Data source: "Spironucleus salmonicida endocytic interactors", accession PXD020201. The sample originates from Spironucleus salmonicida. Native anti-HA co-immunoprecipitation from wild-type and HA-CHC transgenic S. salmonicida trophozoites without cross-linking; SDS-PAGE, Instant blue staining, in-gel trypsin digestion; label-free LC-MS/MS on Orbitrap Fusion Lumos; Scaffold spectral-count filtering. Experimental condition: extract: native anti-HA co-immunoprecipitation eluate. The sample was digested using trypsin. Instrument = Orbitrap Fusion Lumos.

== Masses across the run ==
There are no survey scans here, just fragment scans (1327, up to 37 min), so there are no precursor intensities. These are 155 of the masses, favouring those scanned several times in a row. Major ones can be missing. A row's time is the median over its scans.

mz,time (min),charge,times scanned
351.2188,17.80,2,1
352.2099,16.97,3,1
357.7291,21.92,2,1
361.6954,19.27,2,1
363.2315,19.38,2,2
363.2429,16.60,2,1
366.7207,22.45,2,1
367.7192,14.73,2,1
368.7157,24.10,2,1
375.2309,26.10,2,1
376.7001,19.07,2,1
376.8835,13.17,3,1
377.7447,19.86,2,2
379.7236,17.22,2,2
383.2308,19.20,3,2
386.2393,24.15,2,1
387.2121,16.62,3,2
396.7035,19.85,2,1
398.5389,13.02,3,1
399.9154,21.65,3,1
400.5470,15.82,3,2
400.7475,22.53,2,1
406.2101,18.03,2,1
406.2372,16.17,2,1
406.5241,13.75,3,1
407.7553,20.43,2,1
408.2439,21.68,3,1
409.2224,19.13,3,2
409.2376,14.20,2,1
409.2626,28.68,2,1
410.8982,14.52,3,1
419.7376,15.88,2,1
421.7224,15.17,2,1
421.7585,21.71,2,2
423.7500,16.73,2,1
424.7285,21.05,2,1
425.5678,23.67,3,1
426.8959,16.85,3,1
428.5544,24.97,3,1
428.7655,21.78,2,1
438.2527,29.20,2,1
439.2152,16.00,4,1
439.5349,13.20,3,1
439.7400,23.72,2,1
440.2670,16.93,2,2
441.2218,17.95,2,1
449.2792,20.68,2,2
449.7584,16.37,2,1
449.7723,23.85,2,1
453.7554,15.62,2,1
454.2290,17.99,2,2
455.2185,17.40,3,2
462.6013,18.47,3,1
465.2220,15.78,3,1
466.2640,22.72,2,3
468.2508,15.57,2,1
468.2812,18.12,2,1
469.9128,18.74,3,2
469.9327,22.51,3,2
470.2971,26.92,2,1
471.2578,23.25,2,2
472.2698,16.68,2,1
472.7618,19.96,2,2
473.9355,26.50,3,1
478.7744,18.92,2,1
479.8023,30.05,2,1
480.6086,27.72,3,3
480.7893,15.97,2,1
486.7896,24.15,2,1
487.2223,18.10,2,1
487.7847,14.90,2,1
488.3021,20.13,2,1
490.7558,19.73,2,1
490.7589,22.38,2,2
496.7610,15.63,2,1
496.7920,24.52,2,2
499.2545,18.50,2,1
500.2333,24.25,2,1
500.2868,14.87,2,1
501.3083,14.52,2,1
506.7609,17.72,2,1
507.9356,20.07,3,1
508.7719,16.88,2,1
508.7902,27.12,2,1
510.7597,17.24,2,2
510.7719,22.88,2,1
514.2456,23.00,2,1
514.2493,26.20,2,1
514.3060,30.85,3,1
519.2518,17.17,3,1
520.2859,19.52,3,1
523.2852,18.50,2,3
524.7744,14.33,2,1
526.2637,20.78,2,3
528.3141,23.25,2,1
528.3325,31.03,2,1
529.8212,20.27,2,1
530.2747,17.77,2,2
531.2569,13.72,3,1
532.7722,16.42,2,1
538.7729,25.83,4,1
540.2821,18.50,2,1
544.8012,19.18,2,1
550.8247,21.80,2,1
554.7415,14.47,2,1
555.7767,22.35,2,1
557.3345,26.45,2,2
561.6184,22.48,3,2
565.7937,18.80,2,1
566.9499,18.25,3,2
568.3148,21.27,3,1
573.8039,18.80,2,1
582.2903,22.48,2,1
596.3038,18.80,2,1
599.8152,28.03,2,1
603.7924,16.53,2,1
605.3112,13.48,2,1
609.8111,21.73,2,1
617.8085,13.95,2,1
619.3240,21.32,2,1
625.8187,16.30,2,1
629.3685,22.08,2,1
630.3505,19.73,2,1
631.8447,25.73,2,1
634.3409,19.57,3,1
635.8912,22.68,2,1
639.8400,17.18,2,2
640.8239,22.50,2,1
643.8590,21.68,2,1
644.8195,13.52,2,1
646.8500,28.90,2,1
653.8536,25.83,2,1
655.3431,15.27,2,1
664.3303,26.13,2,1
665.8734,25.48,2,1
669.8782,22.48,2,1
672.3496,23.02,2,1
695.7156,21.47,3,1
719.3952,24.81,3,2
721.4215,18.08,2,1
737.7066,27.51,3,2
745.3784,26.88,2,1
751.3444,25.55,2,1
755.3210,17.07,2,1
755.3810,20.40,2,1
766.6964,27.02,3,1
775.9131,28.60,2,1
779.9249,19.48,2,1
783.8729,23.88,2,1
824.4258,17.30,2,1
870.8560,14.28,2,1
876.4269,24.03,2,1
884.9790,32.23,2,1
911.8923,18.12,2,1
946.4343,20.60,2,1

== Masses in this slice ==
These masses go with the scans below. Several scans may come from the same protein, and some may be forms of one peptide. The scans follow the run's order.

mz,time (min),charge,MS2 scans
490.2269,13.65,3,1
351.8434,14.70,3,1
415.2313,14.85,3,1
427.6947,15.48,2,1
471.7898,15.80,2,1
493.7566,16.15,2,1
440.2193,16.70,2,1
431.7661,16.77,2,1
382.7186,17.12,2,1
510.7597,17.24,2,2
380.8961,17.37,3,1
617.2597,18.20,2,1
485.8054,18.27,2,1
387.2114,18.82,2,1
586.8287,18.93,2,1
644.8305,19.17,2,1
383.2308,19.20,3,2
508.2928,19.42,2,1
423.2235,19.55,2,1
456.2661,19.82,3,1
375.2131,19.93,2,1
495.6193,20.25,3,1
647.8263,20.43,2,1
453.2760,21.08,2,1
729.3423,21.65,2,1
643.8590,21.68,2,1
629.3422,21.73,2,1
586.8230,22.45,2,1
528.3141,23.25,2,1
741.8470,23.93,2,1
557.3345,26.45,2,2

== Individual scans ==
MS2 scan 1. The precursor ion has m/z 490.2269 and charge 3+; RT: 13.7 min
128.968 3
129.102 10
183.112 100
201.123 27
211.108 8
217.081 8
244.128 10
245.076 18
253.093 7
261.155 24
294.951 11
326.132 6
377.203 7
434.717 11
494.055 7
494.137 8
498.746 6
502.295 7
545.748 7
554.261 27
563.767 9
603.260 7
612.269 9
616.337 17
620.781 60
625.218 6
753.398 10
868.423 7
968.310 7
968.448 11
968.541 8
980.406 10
Ions assigned: 261.16 y2 +NK, 502.30 y4 +IQ, 616.34 y5 +N, 753.40 y6 +H, 377.20 y6++, 868.42 y7 +D, 434.72 y7++, 498.75 y8++ +Q, 620.78 y10++ +DE, 129.10 y1-H2O, 244.13 y2-NH3, 554.26 y9-H2O++, 612.27 y10-NH3++, 211.11 b2-H2O, 326.13 b3-H2O, 201.12 a2, 217.08 internal DE-CO, 245.08 internal DE, 253.09 internal DH
Peptide: EVDEQDHNIQNK
How sure: 99%
Source protein: Tubulin beta chain (SS50377_28696, A0A9P8RUS2)

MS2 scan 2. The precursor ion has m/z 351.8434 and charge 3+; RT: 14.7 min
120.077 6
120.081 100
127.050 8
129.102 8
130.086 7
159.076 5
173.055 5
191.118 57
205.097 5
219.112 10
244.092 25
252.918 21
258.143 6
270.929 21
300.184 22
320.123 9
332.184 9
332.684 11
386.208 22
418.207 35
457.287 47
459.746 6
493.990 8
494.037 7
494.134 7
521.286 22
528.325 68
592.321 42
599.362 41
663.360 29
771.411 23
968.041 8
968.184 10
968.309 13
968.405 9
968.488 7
Ions assigned: 521.29 y4, 592.32 y5 +A, 663.36 y6 +A, 332.18 y6++, 418.21 y8++ +GD, 219.11 b2 +AF, 129.10 y1-H2O, 130.09 y1-NH3, 457.29 y4-CH4SO, 528.33 y5-CH4SO, 599.36 y6-CH4SO, 300.18 y6-CH4SO++, 771.41 y8-CH4SO, 386.21 y8-CH4SO++, 191.12 a2, 173.06 internal GD, 205.10 internal FG, 244.09 internal GDA, 320.12 internal FGD, 120.08 imm. F
Peptide: AFGDAAM(+15.99)RAK
How sure: 90%
Source protein: FAD/FMN dependent oxidoreductase (SS50377_16942, V6LG63)

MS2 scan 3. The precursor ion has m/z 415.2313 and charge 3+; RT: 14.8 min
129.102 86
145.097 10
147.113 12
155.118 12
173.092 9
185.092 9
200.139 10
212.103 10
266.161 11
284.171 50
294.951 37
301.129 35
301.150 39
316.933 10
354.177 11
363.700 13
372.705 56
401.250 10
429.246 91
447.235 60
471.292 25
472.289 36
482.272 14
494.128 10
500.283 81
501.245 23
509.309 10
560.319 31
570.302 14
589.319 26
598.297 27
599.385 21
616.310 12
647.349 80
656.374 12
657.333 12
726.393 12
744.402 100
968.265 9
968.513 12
Ions assigned: 147.11 y1 +K, 284.17 y2 +H, 447.24 y3 +Y, 560.32 y4 +I, 647.35 y5 +S, 744.40 y6 +P, 372.71 y6++, 200.14 b2 +KA, 429.25 b5 +TGA, 500.28 b6 +A, 129.10 y1-H2O, 266.16 y2-H2O, 726.39 y6-H2O, 363.70 y6-H2O++, 482.27 b6-H2O, 401.25 a5, 472.29 a6, 145.10 internal AT-CO, 173.09 internal AT, 185.09 internal PS, 301.13 internal YH, 301.15 internal ATGA, 501.25 internal SIYH, 598.30 internal PSIYH
Peptide: KATGAAPSIYHK
How sure: 99%
Source protein: 40S ribosomal protein S8 (SS50377_15932, V6LU07)

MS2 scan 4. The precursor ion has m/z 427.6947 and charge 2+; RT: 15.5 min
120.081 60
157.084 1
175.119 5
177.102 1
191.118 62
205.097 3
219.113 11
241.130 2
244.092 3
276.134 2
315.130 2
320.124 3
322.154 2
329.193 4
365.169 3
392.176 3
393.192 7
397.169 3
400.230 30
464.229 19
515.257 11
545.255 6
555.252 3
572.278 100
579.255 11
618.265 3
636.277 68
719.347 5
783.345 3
Relative to scan 2, this peptide measures about 199.13 Da lighter. The peaks in common include scan 2's b2. Moved by the same mass: that scan's y4 to 322.15 (y2 here), y5 to 393.19 (y3 here), y6 to 464.23 (y4 here).
Ions assigned: 175.12 y1 +R, 322.15 y2 +M(+15.99), 393.19 y3 +A, 464.23 y4 +A, 579.26 y5 +D, 636.28 y6 +G, 783.35 y7 +F, 392.18 y7++, 219.11 b2 +AF, 276.13 b3 +G, 329.19 y3-CH4SO, 400.23 y4-CH4SO, 515.26 y5-CH4SO, 572.28 y6-CH4SO, 618.27 y6-H2O, 719.35 y7-CH4SO, 191.12 a2, 177.10 internal FG-CO, 205.10 internal FG, 244.09 internal GDA, 315.13 internal GDAA, 320.12 internal FGD, 120.08 imm. F
Peptide: AFGDAAM(+15.99)R
How sure: 99%
Source protein: FAD/FMN dependent oxidoreductase (SS50377_16942, V6LG63)

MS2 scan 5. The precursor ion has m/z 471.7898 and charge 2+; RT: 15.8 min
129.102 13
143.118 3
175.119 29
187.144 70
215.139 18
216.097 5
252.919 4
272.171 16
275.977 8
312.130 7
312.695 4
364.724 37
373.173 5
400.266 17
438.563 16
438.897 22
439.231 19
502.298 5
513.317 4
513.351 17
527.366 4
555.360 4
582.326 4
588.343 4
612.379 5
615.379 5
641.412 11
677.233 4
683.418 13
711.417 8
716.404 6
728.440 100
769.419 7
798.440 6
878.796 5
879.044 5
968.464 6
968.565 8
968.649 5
Ions assigned: 175.12 y1 +R, 272.17 y2 +P, 400.27 y3 +K, 513.35 y4 +I, 641.41 y5 +Q, 728.44 y6 +S, 364.72 y6++, 215.14 b2 +TL, 312.70 y5-NH3++, 711.42 y6-NH3, 187.14 a2, 216.10 internal SQ
Peptide: TLSQIKPR
How sure: 99%
Source protein: Uncharacterized protein (SS50377_15743, V6LIL4)

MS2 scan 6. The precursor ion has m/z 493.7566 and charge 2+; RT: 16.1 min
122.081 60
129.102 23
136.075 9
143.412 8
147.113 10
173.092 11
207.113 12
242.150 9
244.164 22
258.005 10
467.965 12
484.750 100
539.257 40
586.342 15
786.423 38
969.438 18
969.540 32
Ions assigned: 147.11 y1 +K, 244.16 y2 +P, 586.34 y4 +RW, 786.42 y6 +AE, 129.10 y1-H2O, 539.26 b5-H2O, 173.09 a2, 484.75 precursor-H2O++
Peptide: EAAERWPK
How sure: 99%
Source protein: Large ribosomal subunit protein uL14 (SS50377_11217, V6LVI2)

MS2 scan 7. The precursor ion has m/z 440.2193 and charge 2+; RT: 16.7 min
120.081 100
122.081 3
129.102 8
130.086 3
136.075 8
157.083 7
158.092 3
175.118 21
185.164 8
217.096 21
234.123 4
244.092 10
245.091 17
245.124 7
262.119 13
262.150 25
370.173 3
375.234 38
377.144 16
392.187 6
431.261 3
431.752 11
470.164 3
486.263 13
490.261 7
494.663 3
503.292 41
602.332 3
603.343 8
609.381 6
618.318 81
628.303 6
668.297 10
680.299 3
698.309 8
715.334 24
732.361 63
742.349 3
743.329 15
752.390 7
Ions assigned: 175.12 y1 +R, 262.15 y2 +S, 375.23 y3 +I, 503.29 y4 +Q, 618.32 y5 +D, 732.36 y6 +N, 262.12 b2 +FN, 377.14 b3 +D, 158.09 y1-NH3, 245.12 y2-NH3, 486.26 y4-NH3, 715.33 y6-NH3, 245.09 b2-NH3, 234.12 a2, 244.09 internal DQ, 120.08 imm. F
Peptide: FNDQISR
How sure: 99%
Source protein: Uncharacterized protein (SS50377_18780, V6LBB9)

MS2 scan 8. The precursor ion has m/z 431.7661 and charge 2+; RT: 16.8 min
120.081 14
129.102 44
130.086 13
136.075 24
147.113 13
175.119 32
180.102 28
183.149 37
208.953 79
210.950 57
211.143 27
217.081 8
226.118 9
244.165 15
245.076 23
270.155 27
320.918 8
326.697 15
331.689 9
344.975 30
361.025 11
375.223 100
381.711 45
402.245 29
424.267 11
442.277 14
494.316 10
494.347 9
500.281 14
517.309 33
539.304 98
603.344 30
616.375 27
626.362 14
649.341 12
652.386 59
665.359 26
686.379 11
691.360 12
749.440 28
Ions assigned: 175.12 y1 +R, 402.25 y3 +QV, 539.30 y4 +H, 270.16 y4++, 652.39 y5 +L, 326.70 y5++, 749.44 y6 +P, 375.22 y6++, 211.14 b2 +LP, 183.15 a2
Peptide: LPLHQVR
How sure: 98%
Source protein: non-specific serine/threonine protein kinase (SS50377_16013, V6LI15)

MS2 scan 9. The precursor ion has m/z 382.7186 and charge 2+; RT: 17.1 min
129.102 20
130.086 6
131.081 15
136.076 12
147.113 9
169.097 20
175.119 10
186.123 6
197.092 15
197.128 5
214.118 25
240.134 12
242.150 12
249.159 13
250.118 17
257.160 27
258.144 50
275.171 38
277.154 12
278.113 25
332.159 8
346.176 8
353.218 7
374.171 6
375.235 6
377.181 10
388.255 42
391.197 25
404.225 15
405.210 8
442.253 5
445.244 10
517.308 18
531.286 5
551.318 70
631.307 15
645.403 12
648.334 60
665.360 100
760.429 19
Ions assigned: 147.11 y1 +K, 551.32 y5, 665.36 y6 +N, 214.12 b2 +VN, 129.10 y1-H2O, 130.09 y1-NH3, 648.33 y6-NH3, 197.09 b2-NH3, 186.12 a2, 240.13 internal GSL-H2O, 258.14 internal GSL, 405.21 internal FGSL
Peptide: VNFGSLK
How sure: 40%
Alternative assignments: none of these - 60%
Source protein: Uncharacterized protein (SS50377_14804, V6LWQ7), if the peptide is right
Probable co-eluting peptide: SANIDKLTQR/3 at m/z 382.55, with 175.12 y1, 404.23 y3, 517.31 y4, 645.40 y5, 760.43 y6

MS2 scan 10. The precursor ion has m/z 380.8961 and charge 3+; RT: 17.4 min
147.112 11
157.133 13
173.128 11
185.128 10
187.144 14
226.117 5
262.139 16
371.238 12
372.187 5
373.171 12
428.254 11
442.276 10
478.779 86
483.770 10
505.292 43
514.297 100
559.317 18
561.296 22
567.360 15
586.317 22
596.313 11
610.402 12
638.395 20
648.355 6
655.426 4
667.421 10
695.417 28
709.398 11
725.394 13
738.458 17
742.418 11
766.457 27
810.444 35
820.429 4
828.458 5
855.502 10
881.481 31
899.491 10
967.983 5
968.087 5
Ions assigned: 147.11 y1 +K, 262.14 y2 +D, 586.32 y5 +PVQ, 742.42 y6 +R, 855.50 y7 +I, 428.25 y7++, 478.78 y8++ +T, 514.30 y9++ +A, 185.13 b2 +LA, 372.19 y3-H2O, 373.17 y3-NH3, 725.39 y6-NH3, 505.29 y9-H2O++, 157.13 a2, 371.24 internal TIR, 442.28 internal ATIR
Peptide: LATIRPVQDK
How sure: 99%
Source protein: FAD/FMN dependent oxidoreductase (SS50377_16942, V6LG63)

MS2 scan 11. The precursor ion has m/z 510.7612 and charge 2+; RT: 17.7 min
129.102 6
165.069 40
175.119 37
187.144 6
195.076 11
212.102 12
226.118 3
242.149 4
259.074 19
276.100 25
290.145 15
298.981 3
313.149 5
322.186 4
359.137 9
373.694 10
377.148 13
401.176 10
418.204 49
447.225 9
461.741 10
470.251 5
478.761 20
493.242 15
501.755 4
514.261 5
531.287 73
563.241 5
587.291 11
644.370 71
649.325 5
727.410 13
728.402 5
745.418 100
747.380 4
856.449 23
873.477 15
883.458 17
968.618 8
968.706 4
Ions assigned: 175.12 y1 +R, 290.15 y2 +D, 418.20 y3 +Q, 531.29 y4 +I, 644.37 y5 +L, 745.42 y6 +T, 873.48 y7 +Q, 276.10 b2 +M(+15.99)Q, 377.15 b3 +T, 401.18 y3-NH3, 514.26 y4-NH3, 727.41 y6-H2O, 856.45 y7-NH3, 212.10 b2-CH4SO, 259.07 b2-NH3, 313.15 b3-CH4SO, 359.14 b3-H2O, 478.76 precursor-CH4SO++, 501.76 precursor-H2O++, 242.15 internal IQ
Peptide: M(+15.99)QTLIQDR
How sure: 99%
Source protein: Endothelin-converting enzyme 2 (SS50377_17298, V6LES3)

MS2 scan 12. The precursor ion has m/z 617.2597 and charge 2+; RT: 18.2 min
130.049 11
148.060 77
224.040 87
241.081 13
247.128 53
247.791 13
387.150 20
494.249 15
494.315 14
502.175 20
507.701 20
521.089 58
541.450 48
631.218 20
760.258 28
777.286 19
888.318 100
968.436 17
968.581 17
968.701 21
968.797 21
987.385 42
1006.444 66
Ions assigned: 148.06 y1 +E, 247.13 y2 +V, 502.18 b5, 631.22 b6 +E, 760.26 b7 +E, 888.32 b8 +Q, 987.39 b9 +V, 130.05 y1-H2O, 387.15 internal EEQ
Peptide: AADDEEEQVVE
How sure: 99%
Source protein: non-specific serine/threonine protein kinase (SS50377_16013, V6LI15)

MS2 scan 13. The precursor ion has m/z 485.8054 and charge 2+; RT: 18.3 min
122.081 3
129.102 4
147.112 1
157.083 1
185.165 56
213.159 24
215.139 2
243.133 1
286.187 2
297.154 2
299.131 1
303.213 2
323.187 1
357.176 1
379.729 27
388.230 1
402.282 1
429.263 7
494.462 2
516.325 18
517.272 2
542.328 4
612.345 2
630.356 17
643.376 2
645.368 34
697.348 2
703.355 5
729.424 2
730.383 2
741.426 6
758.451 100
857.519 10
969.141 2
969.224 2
Ions assigned: 147.11 y1 +K, 303.21 y2 +R, 402.28 y3 +V, 516.33 y4 +N, 645.37 y5 +E, 323.19 y5++, 758.45 y6 +L, 379.73 y6++, 857.52 y7 +V, 429.26 y7++, 213.16 b2 +LV, 129.10 y1-H2O, 286.19 y2-NH3, 741.43 y6-NH3, 185.17 a2, 215.14 internal LE-CO, 243.13 internal LE, 357.18 internal LEN
Peptide: LVLENVRK
How sure: 99%
Source protein: FAD/FMN dependent oxidoreductase (SS50377_16942, V6LG63)

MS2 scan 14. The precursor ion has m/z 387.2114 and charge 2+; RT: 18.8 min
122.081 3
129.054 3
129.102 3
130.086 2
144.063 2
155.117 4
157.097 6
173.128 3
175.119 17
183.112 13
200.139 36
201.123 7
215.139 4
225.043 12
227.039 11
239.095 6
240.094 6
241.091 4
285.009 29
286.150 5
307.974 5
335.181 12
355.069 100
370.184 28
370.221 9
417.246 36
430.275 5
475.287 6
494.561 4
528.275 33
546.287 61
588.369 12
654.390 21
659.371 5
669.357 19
Ions assigned: nothing assigned
Peptide: no confident match

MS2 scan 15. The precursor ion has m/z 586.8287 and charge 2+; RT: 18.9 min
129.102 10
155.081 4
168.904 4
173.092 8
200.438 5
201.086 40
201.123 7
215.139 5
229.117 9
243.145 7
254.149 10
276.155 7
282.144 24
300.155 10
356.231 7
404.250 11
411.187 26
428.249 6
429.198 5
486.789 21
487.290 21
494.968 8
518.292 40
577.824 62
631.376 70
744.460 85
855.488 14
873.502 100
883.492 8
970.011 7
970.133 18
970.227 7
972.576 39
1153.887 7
Ions assigned: 276.16 y2 +EK, 404.25 y3 +K, 518.29 y4 +N, 631.38 y5 +L, 744.46 y6 +L, 873.50 y7 +E, 972.58 y8 +V, 486.79 y8++, 201.09 b2 +EA, 300.16 b3 +V, 429.20 b4 +E, 129.10 y1-H2O, 855.49 y7-H2O, 428.25 y7-H2O++, 282.14 b3-H2O, 411.19 b4-H2O, 173.09 a2, 577.82 precursor-H2O++, 201.12 internal VE-CO, 229.12 internal VE, 243.15 internal NK, 356.23 internal LNK, 487.29 y8++ isotope
Peptide: EAVELLNKEK
How sure: 99%
Source protein: FAD/FMN dependent oxidoreductase (SS50377_16942, V6LG63)

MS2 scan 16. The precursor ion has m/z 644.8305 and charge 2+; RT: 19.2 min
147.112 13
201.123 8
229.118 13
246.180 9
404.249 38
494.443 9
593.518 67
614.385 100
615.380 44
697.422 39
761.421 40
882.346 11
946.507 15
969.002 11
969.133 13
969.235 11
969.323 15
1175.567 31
Ions assigned: 147.11 y1 +K, 246.18 y2 +V, 404.25 y4 +SA, 614.39 y6 +PL, 761.42 y7 +M(+15.99), 946.51 y9 +GQ, 1175.57 y11 +DN, 229.12 b2 +ID, 697.42 y7-CH4SO, 201.12 a2
Peptide: IDNGQM(+15.99)PLSAVK
How sure: 99%
Source protein: non-specific serine/threonine protein kinase (SS50377_16013, V6LI15)

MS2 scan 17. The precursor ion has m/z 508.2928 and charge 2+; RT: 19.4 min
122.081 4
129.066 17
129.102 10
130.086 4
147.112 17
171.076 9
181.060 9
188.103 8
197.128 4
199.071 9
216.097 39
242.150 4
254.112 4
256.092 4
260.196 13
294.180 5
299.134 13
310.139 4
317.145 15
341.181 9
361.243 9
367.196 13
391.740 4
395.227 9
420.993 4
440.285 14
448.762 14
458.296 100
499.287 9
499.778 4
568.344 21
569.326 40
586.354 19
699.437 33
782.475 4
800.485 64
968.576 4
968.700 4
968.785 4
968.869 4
Ions assigned: 147.11 y1 +K, 260.20 y2 +L, 361.24 y3 +T, 458.30 y4 +P, 586.35 y5 +Q, 699.44 y6 +L, 800.49 y7 +T, 216.10 b2 +TN, 317.15 b3 +T, 129.10 y1-H2O, 130.09 y1-NH3, 440.29 y4-H2O, 568.34 y5-H2O, 569.33 y5-NH3, 782.48 y7-H2O, 391.74 y7-H2O++, 448.76 y8-H2O++, 199.07 b2-NH3, 299.13 b3-H2O, 188.10 a2, 499.29 precursor-H2O++, 499.78 precursor-NH3++, 242.15 internal LQ
Peptide: TNTLQPTLK
How sure: 99%
Source protein: Alcohol dehydrogenase (SS50377_14312, V6LM69)

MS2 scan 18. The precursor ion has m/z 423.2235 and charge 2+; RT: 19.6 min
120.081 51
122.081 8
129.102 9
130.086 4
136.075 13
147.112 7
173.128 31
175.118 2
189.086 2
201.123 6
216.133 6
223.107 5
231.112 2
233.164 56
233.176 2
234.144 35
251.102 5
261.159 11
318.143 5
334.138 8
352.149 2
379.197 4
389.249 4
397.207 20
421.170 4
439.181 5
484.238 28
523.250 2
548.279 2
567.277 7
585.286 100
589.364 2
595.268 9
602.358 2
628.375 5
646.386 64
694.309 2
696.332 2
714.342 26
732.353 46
Ions assigned: 147.11 y1 +K, 234.14 y2 +S, 397.21 y3 +Y, 484.24 y4 +S, 585.29 y5 +T, 732.35 y6 +F, 261.16 b2 +LF, 129.10 y1-H2O, 130.09 y1-NH3, 216.13 y2-H2O, 379.20 y3-H2O, 567.28 y5-H2O, 714.34 y6-H2O, 233.16 a2, 189.09 internal TS, 223.11 internal SY-CO, 251.10 internal SY, 334.14 internal TSY-H2O, 352.15 internal TSY, 439.18 internal TSYS, 120.08 imm. F, 136.08 imm. Y
Peptide: LFTSYSK
How sure: 99%
Source protein: Acidic ribosomal protein P0 (SS50377_15851, V6LU42)

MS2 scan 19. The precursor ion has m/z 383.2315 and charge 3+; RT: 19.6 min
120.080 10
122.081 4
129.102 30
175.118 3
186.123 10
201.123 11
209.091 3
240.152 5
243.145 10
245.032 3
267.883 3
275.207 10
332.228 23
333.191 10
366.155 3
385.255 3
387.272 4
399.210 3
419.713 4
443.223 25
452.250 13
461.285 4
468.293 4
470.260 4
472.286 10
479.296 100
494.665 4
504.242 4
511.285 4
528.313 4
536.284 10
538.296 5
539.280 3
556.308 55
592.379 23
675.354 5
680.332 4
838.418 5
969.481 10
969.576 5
Ions assigned: 275.21 y2 +KK, 332.23 y3 +G, 479.30 y4 +F, 240.15 y4++, 592.38 y5 +I, 243.15 b2 +NK, 443.22 b4 +AE, 556.31 b5 +L, 129.10 y1-H2O, 461.29 y4-H2O, 538.30 b5-H2O, 539.28 b5-NH3, 528.31 a5, 186.12 internal GK, 333.19 internal FGK, 120.08 imm. F
Peptide: NKAELIFGKK
How sure: 99%
Source protein: Acidic ribosomal protein P0 (SS50377_15851, V6LU42)

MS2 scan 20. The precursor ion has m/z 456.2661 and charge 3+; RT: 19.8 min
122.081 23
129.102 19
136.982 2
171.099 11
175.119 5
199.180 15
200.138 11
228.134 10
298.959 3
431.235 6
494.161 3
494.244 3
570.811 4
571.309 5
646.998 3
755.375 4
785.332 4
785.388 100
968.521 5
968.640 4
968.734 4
Ions assigned: 175.12 y1 +R, 431.24 y3 +QQ, 785.39 y7, 570.81 y10++ +NLK, 199.18 a2, 200.14 internal LN-CO, 228.13 internal LN, 571.31 y10++ isotope
Peptide: ILNLKPAADQQR
How sure: 70%
Alternative assignments: none of these - 30%
Source protein: Uncharacterized protein (SS50377_26781, A0A9P8RVE0), if the peptide is right

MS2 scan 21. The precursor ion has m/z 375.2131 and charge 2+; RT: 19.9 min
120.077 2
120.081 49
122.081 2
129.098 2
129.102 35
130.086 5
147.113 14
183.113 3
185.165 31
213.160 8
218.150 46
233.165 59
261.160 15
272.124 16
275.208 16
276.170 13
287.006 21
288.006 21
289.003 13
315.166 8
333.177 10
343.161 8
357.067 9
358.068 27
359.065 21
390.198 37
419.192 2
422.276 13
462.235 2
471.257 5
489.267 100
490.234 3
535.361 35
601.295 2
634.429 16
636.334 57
Ions assigned: 147.11 y1 +K, 218.15 y2 +A, 333.18 y3 +D, 390.20 y4 +G, 489.27 y5 +V, 636.33 y6 +F, 261.16 b2 +LF, 129.10 y1-H2O, 130.09 y1-NH3, 315.17 y3-H2O, 471.26 y5-H2O, 233.17 a2, 272.12 internal VGD, 343.16 internal VGDA, 419.19 internal FVGD, 120.08 imm. F
Peptide: LFVGDAK
How sure: 99%
Source protein: Uncharacterized protein (SS50377_15925, V6LI97)

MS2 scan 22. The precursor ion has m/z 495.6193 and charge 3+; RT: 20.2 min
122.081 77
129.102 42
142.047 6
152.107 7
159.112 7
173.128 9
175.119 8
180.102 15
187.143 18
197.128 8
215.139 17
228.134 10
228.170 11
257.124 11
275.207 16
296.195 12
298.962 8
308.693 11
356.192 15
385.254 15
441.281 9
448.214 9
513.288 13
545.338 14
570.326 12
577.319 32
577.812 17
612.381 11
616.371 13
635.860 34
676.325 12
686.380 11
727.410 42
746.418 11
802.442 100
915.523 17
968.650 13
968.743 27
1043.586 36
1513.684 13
Ions assigned: 275.21 y2 +KK, 545.34 y5 +GNV, 616.37 y6 +A, 308.69 y6++, 802.44 y8 +GE, 915.52 y9 +I, 1043.59 y10 +Q, 635.86 y12++ +VQ, 686.38 y13++ +T, 215.14 b2 +LT, 570.33 b5 +VQQ, 129.10 y1-H2O, 727.41 y7-H2O, 513.29 y10-H2O++, 577.32 y11-H2O++, 577.81 y11-NH3++, 197.13 b2-H2O, 296.20 b3-H2O, 187.14 a2, 228.13 internal VQ, 228.17 internal VK, 257.12 internal QQ, 356.19 internal VQQ
Peptide: LTVQQIGEAGNVKK
How sure: 99%
Source protein: non-specific serine/threonine protein kinase (SS50377_12963, V6LRX2)

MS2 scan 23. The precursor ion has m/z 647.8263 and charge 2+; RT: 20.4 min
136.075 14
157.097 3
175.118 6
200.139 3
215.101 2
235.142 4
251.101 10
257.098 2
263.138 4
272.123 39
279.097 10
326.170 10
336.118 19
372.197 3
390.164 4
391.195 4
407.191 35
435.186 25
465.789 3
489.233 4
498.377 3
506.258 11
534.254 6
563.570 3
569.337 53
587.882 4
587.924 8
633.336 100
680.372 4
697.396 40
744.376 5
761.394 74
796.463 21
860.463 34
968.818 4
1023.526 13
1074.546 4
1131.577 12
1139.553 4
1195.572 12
Ions assigned: 175.12 y1 +R, 633.34 y5, 761.39 y6 +Q, 860.46 y7 +V, 1023.53 y8 +Y, 1195.57 y10 +GD, 157.10 b2 +VG, 272.12 b3 +D, 435.19 b4 +Y, 534.25 b5 +V, 569.34 y5-CH4SO, 697.40 y6-CH4SO, 372.20 y6-H2O++, 796.46 y7-CH4SO, 1074.55 y9-CH4SO, 1131.58 y10-CH4SO, 407.19 a4, 506.26 a5, 235.14 internal YV-CO, 251.10 internal DY-CO, 263.14 internal YV, 279.10 internal DY, 336.12 internal GDY, 391.20 internal YVQ, 136.08 imm. Y
Peptide: VGDYVQPM(+15.99)TIR
How sure: 99%
Source protein: Acyltransferase (SS50377_10500, V6M776)

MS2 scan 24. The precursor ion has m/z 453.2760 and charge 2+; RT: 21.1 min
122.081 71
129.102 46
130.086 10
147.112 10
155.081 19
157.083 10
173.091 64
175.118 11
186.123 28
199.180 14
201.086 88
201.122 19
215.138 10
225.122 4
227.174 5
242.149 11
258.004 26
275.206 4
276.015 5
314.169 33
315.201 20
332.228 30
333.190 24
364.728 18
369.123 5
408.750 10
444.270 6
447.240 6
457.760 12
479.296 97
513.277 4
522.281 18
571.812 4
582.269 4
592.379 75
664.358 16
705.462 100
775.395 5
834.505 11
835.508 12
Against scan 19, the neutral mass is about 242.14 Da lighter. Shared peaks include that scan's y2, y3, y4 and y5. Shifted by that mass: scan 19's b4 to 201.09 (b2 here), b5 to 314.17 (b3 here).
Ions assigned: 147.11 y1 +K, 275.21 y2 +K, 332.23 y3 +G, 479.30 y4 +F, 592.38 y5 +I, 705.46 y6 +L, 834.51 y7 +E, 201.09 b2 +AE, 314.17 b3 +L, 129.10 y1-H2O, 130.09 y1-NH3, 315.20 y3-NH3, 408.75 y7-H2O++, 173.09 a2, 444.27 precursor-H2O++, 186.12 internal GK, 199.18 internal LI-CO, 227.17 internal LI, 333.19 internal FGK
Peptide: AELIFGKK
How sure: 99%
Source protein: Acidic ribosomal protein P0 (SS50377_15851, V6LU42)

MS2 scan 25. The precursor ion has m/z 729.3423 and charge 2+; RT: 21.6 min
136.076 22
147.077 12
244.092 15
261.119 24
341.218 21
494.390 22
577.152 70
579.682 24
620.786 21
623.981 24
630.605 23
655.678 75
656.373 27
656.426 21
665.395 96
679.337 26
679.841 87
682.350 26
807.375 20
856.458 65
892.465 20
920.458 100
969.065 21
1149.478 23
Ions assigned: 147.08 y1 +Q, 261.12 y2 +N, 807.38 b7, 920.46 b8 +I, 244.09 y2-NH3, 856.46 b8-CH4SO, 892.47 a8, 136.08 imm. Y
Peptide: KVM(+15.99)DM(+15.99)LGIYNNQ
How sure: 90%
Source protein: non-specific serine/threonine protein kinase (SS50377_12963, V6LRX2)

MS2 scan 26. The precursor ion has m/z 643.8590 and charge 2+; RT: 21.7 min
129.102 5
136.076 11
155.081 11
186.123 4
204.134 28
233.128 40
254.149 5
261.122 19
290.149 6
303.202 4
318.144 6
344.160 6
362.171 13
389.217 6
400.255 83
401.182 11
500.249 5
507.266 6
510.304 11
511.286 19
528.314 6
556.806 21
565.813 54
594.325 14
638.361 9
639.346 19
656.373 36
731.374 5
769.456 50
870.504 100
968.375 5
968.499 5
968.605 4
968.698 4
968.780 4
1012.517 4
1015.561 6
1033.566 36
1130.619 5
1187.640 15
Ions assigned: 204.13 y2 +GK, 303.20 y3 +V, 400.26 y4 +P, 528.31 y5 +Q, 656.37 y6 +Q, 769.46 y7 +I, 870.50 y8 +T, 1033.57 y9 +Y, 1130.62 y10 +P, 565.81 y10++, 1187.64 y11 +G, 594.33 y11++, 254.15 b3 +VGP, 186.12 y2-H2O, 511.29 y5-NH3, 639.35 y6-NH3, 1015.56 y9-H2O, 556.81 y10-H2O++, 500.25 b5-H2O, 129.10 a2, 155.08 internal GP, 233.13 internal PY-CO, 261.12 internal PY, 318.14 internal GPY, 344.16 internal PYT-H2O, 362.17 internal PYT, 731.37 internal PYTIQQ, 136.08 imm. Y
Peptide: VGPYTIQQPVGK
How sure: 99%
Source protein: non-specific serine/threonine protein kinase (SS50377_16013, V6LI15)

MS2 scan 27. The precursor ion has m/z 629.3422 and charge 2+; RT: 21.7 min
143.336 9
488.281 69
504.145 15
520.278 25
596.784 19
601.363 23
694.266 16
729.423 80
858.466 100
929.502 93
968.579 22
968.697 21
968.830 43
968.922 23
Ions assigned: 488.28 y4, 601.36 y5 +I, 729.42 y6 +Q, 858.47 y7 +E, 929.50 y8 +A, 520.28 y9-H2O++
Peptide: LSQAEQIALER
How sure: 99%
Source protein: Uncharacterized protein (SS50377_15743, V6LIL4)

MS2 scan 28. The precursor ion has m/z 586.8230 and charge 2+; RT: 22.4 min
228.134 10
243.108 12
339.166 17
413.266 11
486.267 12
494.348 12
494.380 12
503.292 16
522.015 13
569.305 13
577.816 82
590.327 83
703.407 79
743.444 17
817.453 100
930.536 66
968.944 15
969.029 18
Ions assigned: 503.29 y4, 590.33 y5 +S, 703.41 y6 +L, 817.45 y7 +N, 930.54 y8 +L, 243.11 b2 +QN, 486.27 y4-NH3, 339.17 b3-NH3, 577.82 precursor-H2O++, 228.13 internal NL
Peptide: QNLNLSQISR
How sure: 99%
Source protein: Uncharacterized protein (SS50377_10505, V6LYG0)

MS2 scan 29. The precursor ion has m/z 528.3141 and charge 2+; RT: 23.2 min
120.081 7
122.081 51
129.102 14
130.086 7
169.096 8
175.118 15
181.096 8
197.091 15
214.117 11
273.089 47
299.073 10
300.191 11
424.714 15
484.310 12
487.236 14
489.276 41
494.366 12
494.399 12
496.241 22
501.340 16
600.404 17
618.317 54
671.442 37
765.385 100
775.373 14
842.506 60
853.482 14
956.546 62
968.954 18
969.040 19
Ions assigned: 501.34 y4, 600.40 y5 +V, 671.44 y6 +A, 842.51 y8 +GN, 956.55 y9 +N, 214.12 b2 +VN, 129.10 y1-H2O, 130.09 y1-NH3, 484.31 y4-NH3, 197.09 b2-NH3
Peptide: VNGNAVQLLK
How sure: 99%
Source protein: Uncharacterized protein (SS50377_26781, A0A9P8RVE0)

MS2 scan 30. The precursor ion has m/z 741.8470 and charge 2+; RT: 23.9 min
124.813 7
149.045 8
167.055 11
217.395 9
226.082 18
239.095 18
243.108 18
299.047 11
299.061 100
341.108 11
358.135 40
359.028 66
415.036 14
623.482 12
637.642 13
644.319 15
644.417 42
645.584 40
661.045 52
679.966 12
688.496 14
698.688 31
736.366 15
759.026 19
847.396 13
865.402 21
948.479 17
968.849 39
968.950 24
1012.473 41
Ions assigned: 736.37 y6, 865.40 y7 +E, 1012.47 y8 +F, 243.11 b2 +NQ, 358.14 b3 +D, 847.40 y7-H2O, 948.48 y8-CH4SO, 226.08 b2-NH3, 341.11 b3-NH3
Peptide: NQDIFETVQNM(+15.99)K
How sure: 90%
Source protein: Uncharacterized protein (SS50377_15743, V6LIL4)

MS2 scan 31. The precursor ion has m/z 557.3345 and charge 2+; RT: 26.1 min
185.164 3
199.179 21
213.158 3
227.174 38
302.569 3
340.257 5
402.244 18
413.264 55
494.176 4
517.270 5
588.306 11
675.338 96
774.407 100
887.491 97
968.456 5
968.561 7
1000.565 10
Ions assigned: 402.24 y3 +NIR, 517.27 y4 +D, 588.31 y5 +A, 675.34 y6 +S, 774.41 y7 +V, 887.49 y8 +I, 1000.57 y9 +L, 227.17 b2 +IL, 340.26 b3 +I, 199.18 a2, 185.16 internal IV-CO, 213.16 internal IV
Peptide: ILIVSADNIR
How sure: 99%
Source protein: Acidic ribosomal protein P0 (SS50377_15851, V6LU42)

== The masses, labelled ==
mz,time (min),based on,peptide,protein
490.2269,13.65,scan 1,EVDEQDHNIQNK,Tubulin beta chain (A0A9P8RUS2)
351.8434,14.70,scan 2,AFGDAAM(+15.99)RAK,FAD/FMN dependent oxidoreductase (V6LG63)
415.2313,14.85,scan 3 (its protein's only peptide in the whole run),KATGAAPSIYHK,40S ribosomal protein S8 (V6LU07) (rests on one peptide)
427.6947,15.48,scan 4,AFGDAAM(+15.99)R,FAD/FMN dependent oxidoreductase (V6LG63)
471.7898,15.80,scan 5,TLSQIKPR,Uncharacterized protein (V6LIL4)
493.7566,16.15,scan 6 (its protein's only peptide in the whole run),EAAERWPK,Large ribosomal subunit protein uL14 (V6LVI2) (rests on one peptide)
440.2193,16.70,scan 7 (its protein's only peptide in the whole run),FNDQISR,Uncharacterized protein (V6LBB9) (rests on one peptide)
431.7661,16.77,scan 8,LPLHQVR,non-specific serine/threonine protein kinase (V6LI15)
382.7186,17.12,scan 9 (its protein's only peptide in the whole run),VNFGSLK (only a guess),"Uncharacterized protein (V6LWQ7), if the peptide is right (rests on one peptide)"
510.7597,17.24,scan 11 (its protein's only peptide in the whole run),M(+15.99)QTLIQDR,Endothelin-converting enzyme 2 (V6LES3) (rests on one peptide)
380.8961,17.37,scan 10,LATIRPVQDK,FAD/FMN dependent oxidoreductase (V6LG63)
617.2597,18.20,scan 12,AADDEEEQVVE,non-specific serine/threonine protein kinase (V6LI15)
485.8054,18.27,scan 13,LVLENVRK,FAD/FMN dependent oxidoreductase (V6LG63)
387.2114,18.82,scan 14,unknown,-
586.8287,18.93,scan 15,EAVELLNKEK,FAD/FMN dependent oxidoreductase (V6LG63)
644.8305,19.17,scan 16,IDNGQM(+15.99)PLSAVK,non-specific serine/threonine protein kinase (V6LI15)
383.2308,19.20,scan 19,NKAELIFGKK,Acidic ribosomal protein P0 (V6LU42)
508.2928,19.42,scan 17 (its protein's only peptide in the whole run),TNTLQPTLK,Alcohol dehydrogenase (V6LM69) (rests on one peptide)
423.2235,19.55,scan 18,LFTSYSK,Acidic ribosomal protein P0 (V6LU42)
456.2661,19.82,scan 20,ILNLKPAADQQR (uncertain),"Uncharacterized protein (A0A9P8RVE0), if the peptide is right"
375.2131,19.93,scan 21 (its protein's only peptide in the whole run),LFVGDAK,Uncharacterized protein (V6LI97) (rests on one peptide)
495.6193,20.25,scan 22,LTVQQIGEAGNVKK,non-specific serine/threonine protein kinase (V6LRX2)
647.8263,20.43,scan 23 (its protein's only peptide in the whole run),VGDYVQPM(+15.99)TIR,Acyltransferase (V6M776) (rests on one peptide)
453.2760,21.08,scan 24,AELIFGKK,Acidic ribosomal protein P0 (V6LU42)
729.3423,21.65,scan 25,KVM(+15.99)DM(+15.99)LGIYNNQ,non-specific serine/threonine protein kinase (V6LRX2)
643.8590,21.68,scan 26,VGPYTIQQPVGK,non-specific serine/threonine protein kinase (V6LI15)
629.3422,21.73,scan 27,LSQAEQIALER,Uncharacterized protein (V6LIL4)
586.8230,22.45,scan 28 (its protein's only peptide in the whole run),QNLNLSQISR,Uncharacterized protein (V6LYG0) (rests on one peptide)
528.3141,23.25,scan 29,VNGNAVQLLK,Uncharacterized protein (A0A9P8RVE0)
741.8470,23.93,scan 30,NQDIFETVQNM(+15.99)K,Uncharacterized protein (V6LIL4)
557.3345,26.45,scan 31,ILIVSADNIR,Acidic ribosomal protein P0 (V6LU42)

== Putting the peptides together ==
- Scans 2, 4, 10, 13 and 15: 5 peptides of FAD/FMN dependent oxidoreductase (SS50377_16942, V6LG63). These scans cover residues 128-137, 179-186, 236-245 and 250-259 of its 327 residues.
- Scans 5, 27 and 30: 3 peptides of Uncharacterized protein (SS50377_15743, V6LIL4). These scans cover residues 4-11, 71-81 and 211-222 of its 275 residues.
- Scans 8, 12, 16 and 26: 4 peptides of non-specific serine/threonine protein kinase (SS50377_16013, V6LI15). These scans cover residues 7-18, 103-109, 240-251 and 302-312 of its 312 residues.
- Scans 18, 19, 24 and 31: 4 peptides of Acidic ribosomal protein P0 (SS50377_15851, V6LU42). These scans cover residues 23-39 and 52-61 of its 272 residues.
- Scans 22 and 25: 2 peptides of non-specific serine/threonine protein kinase (SS50377_12963, V6LRX2). These scans cover residues 254-278 of its 278 residues.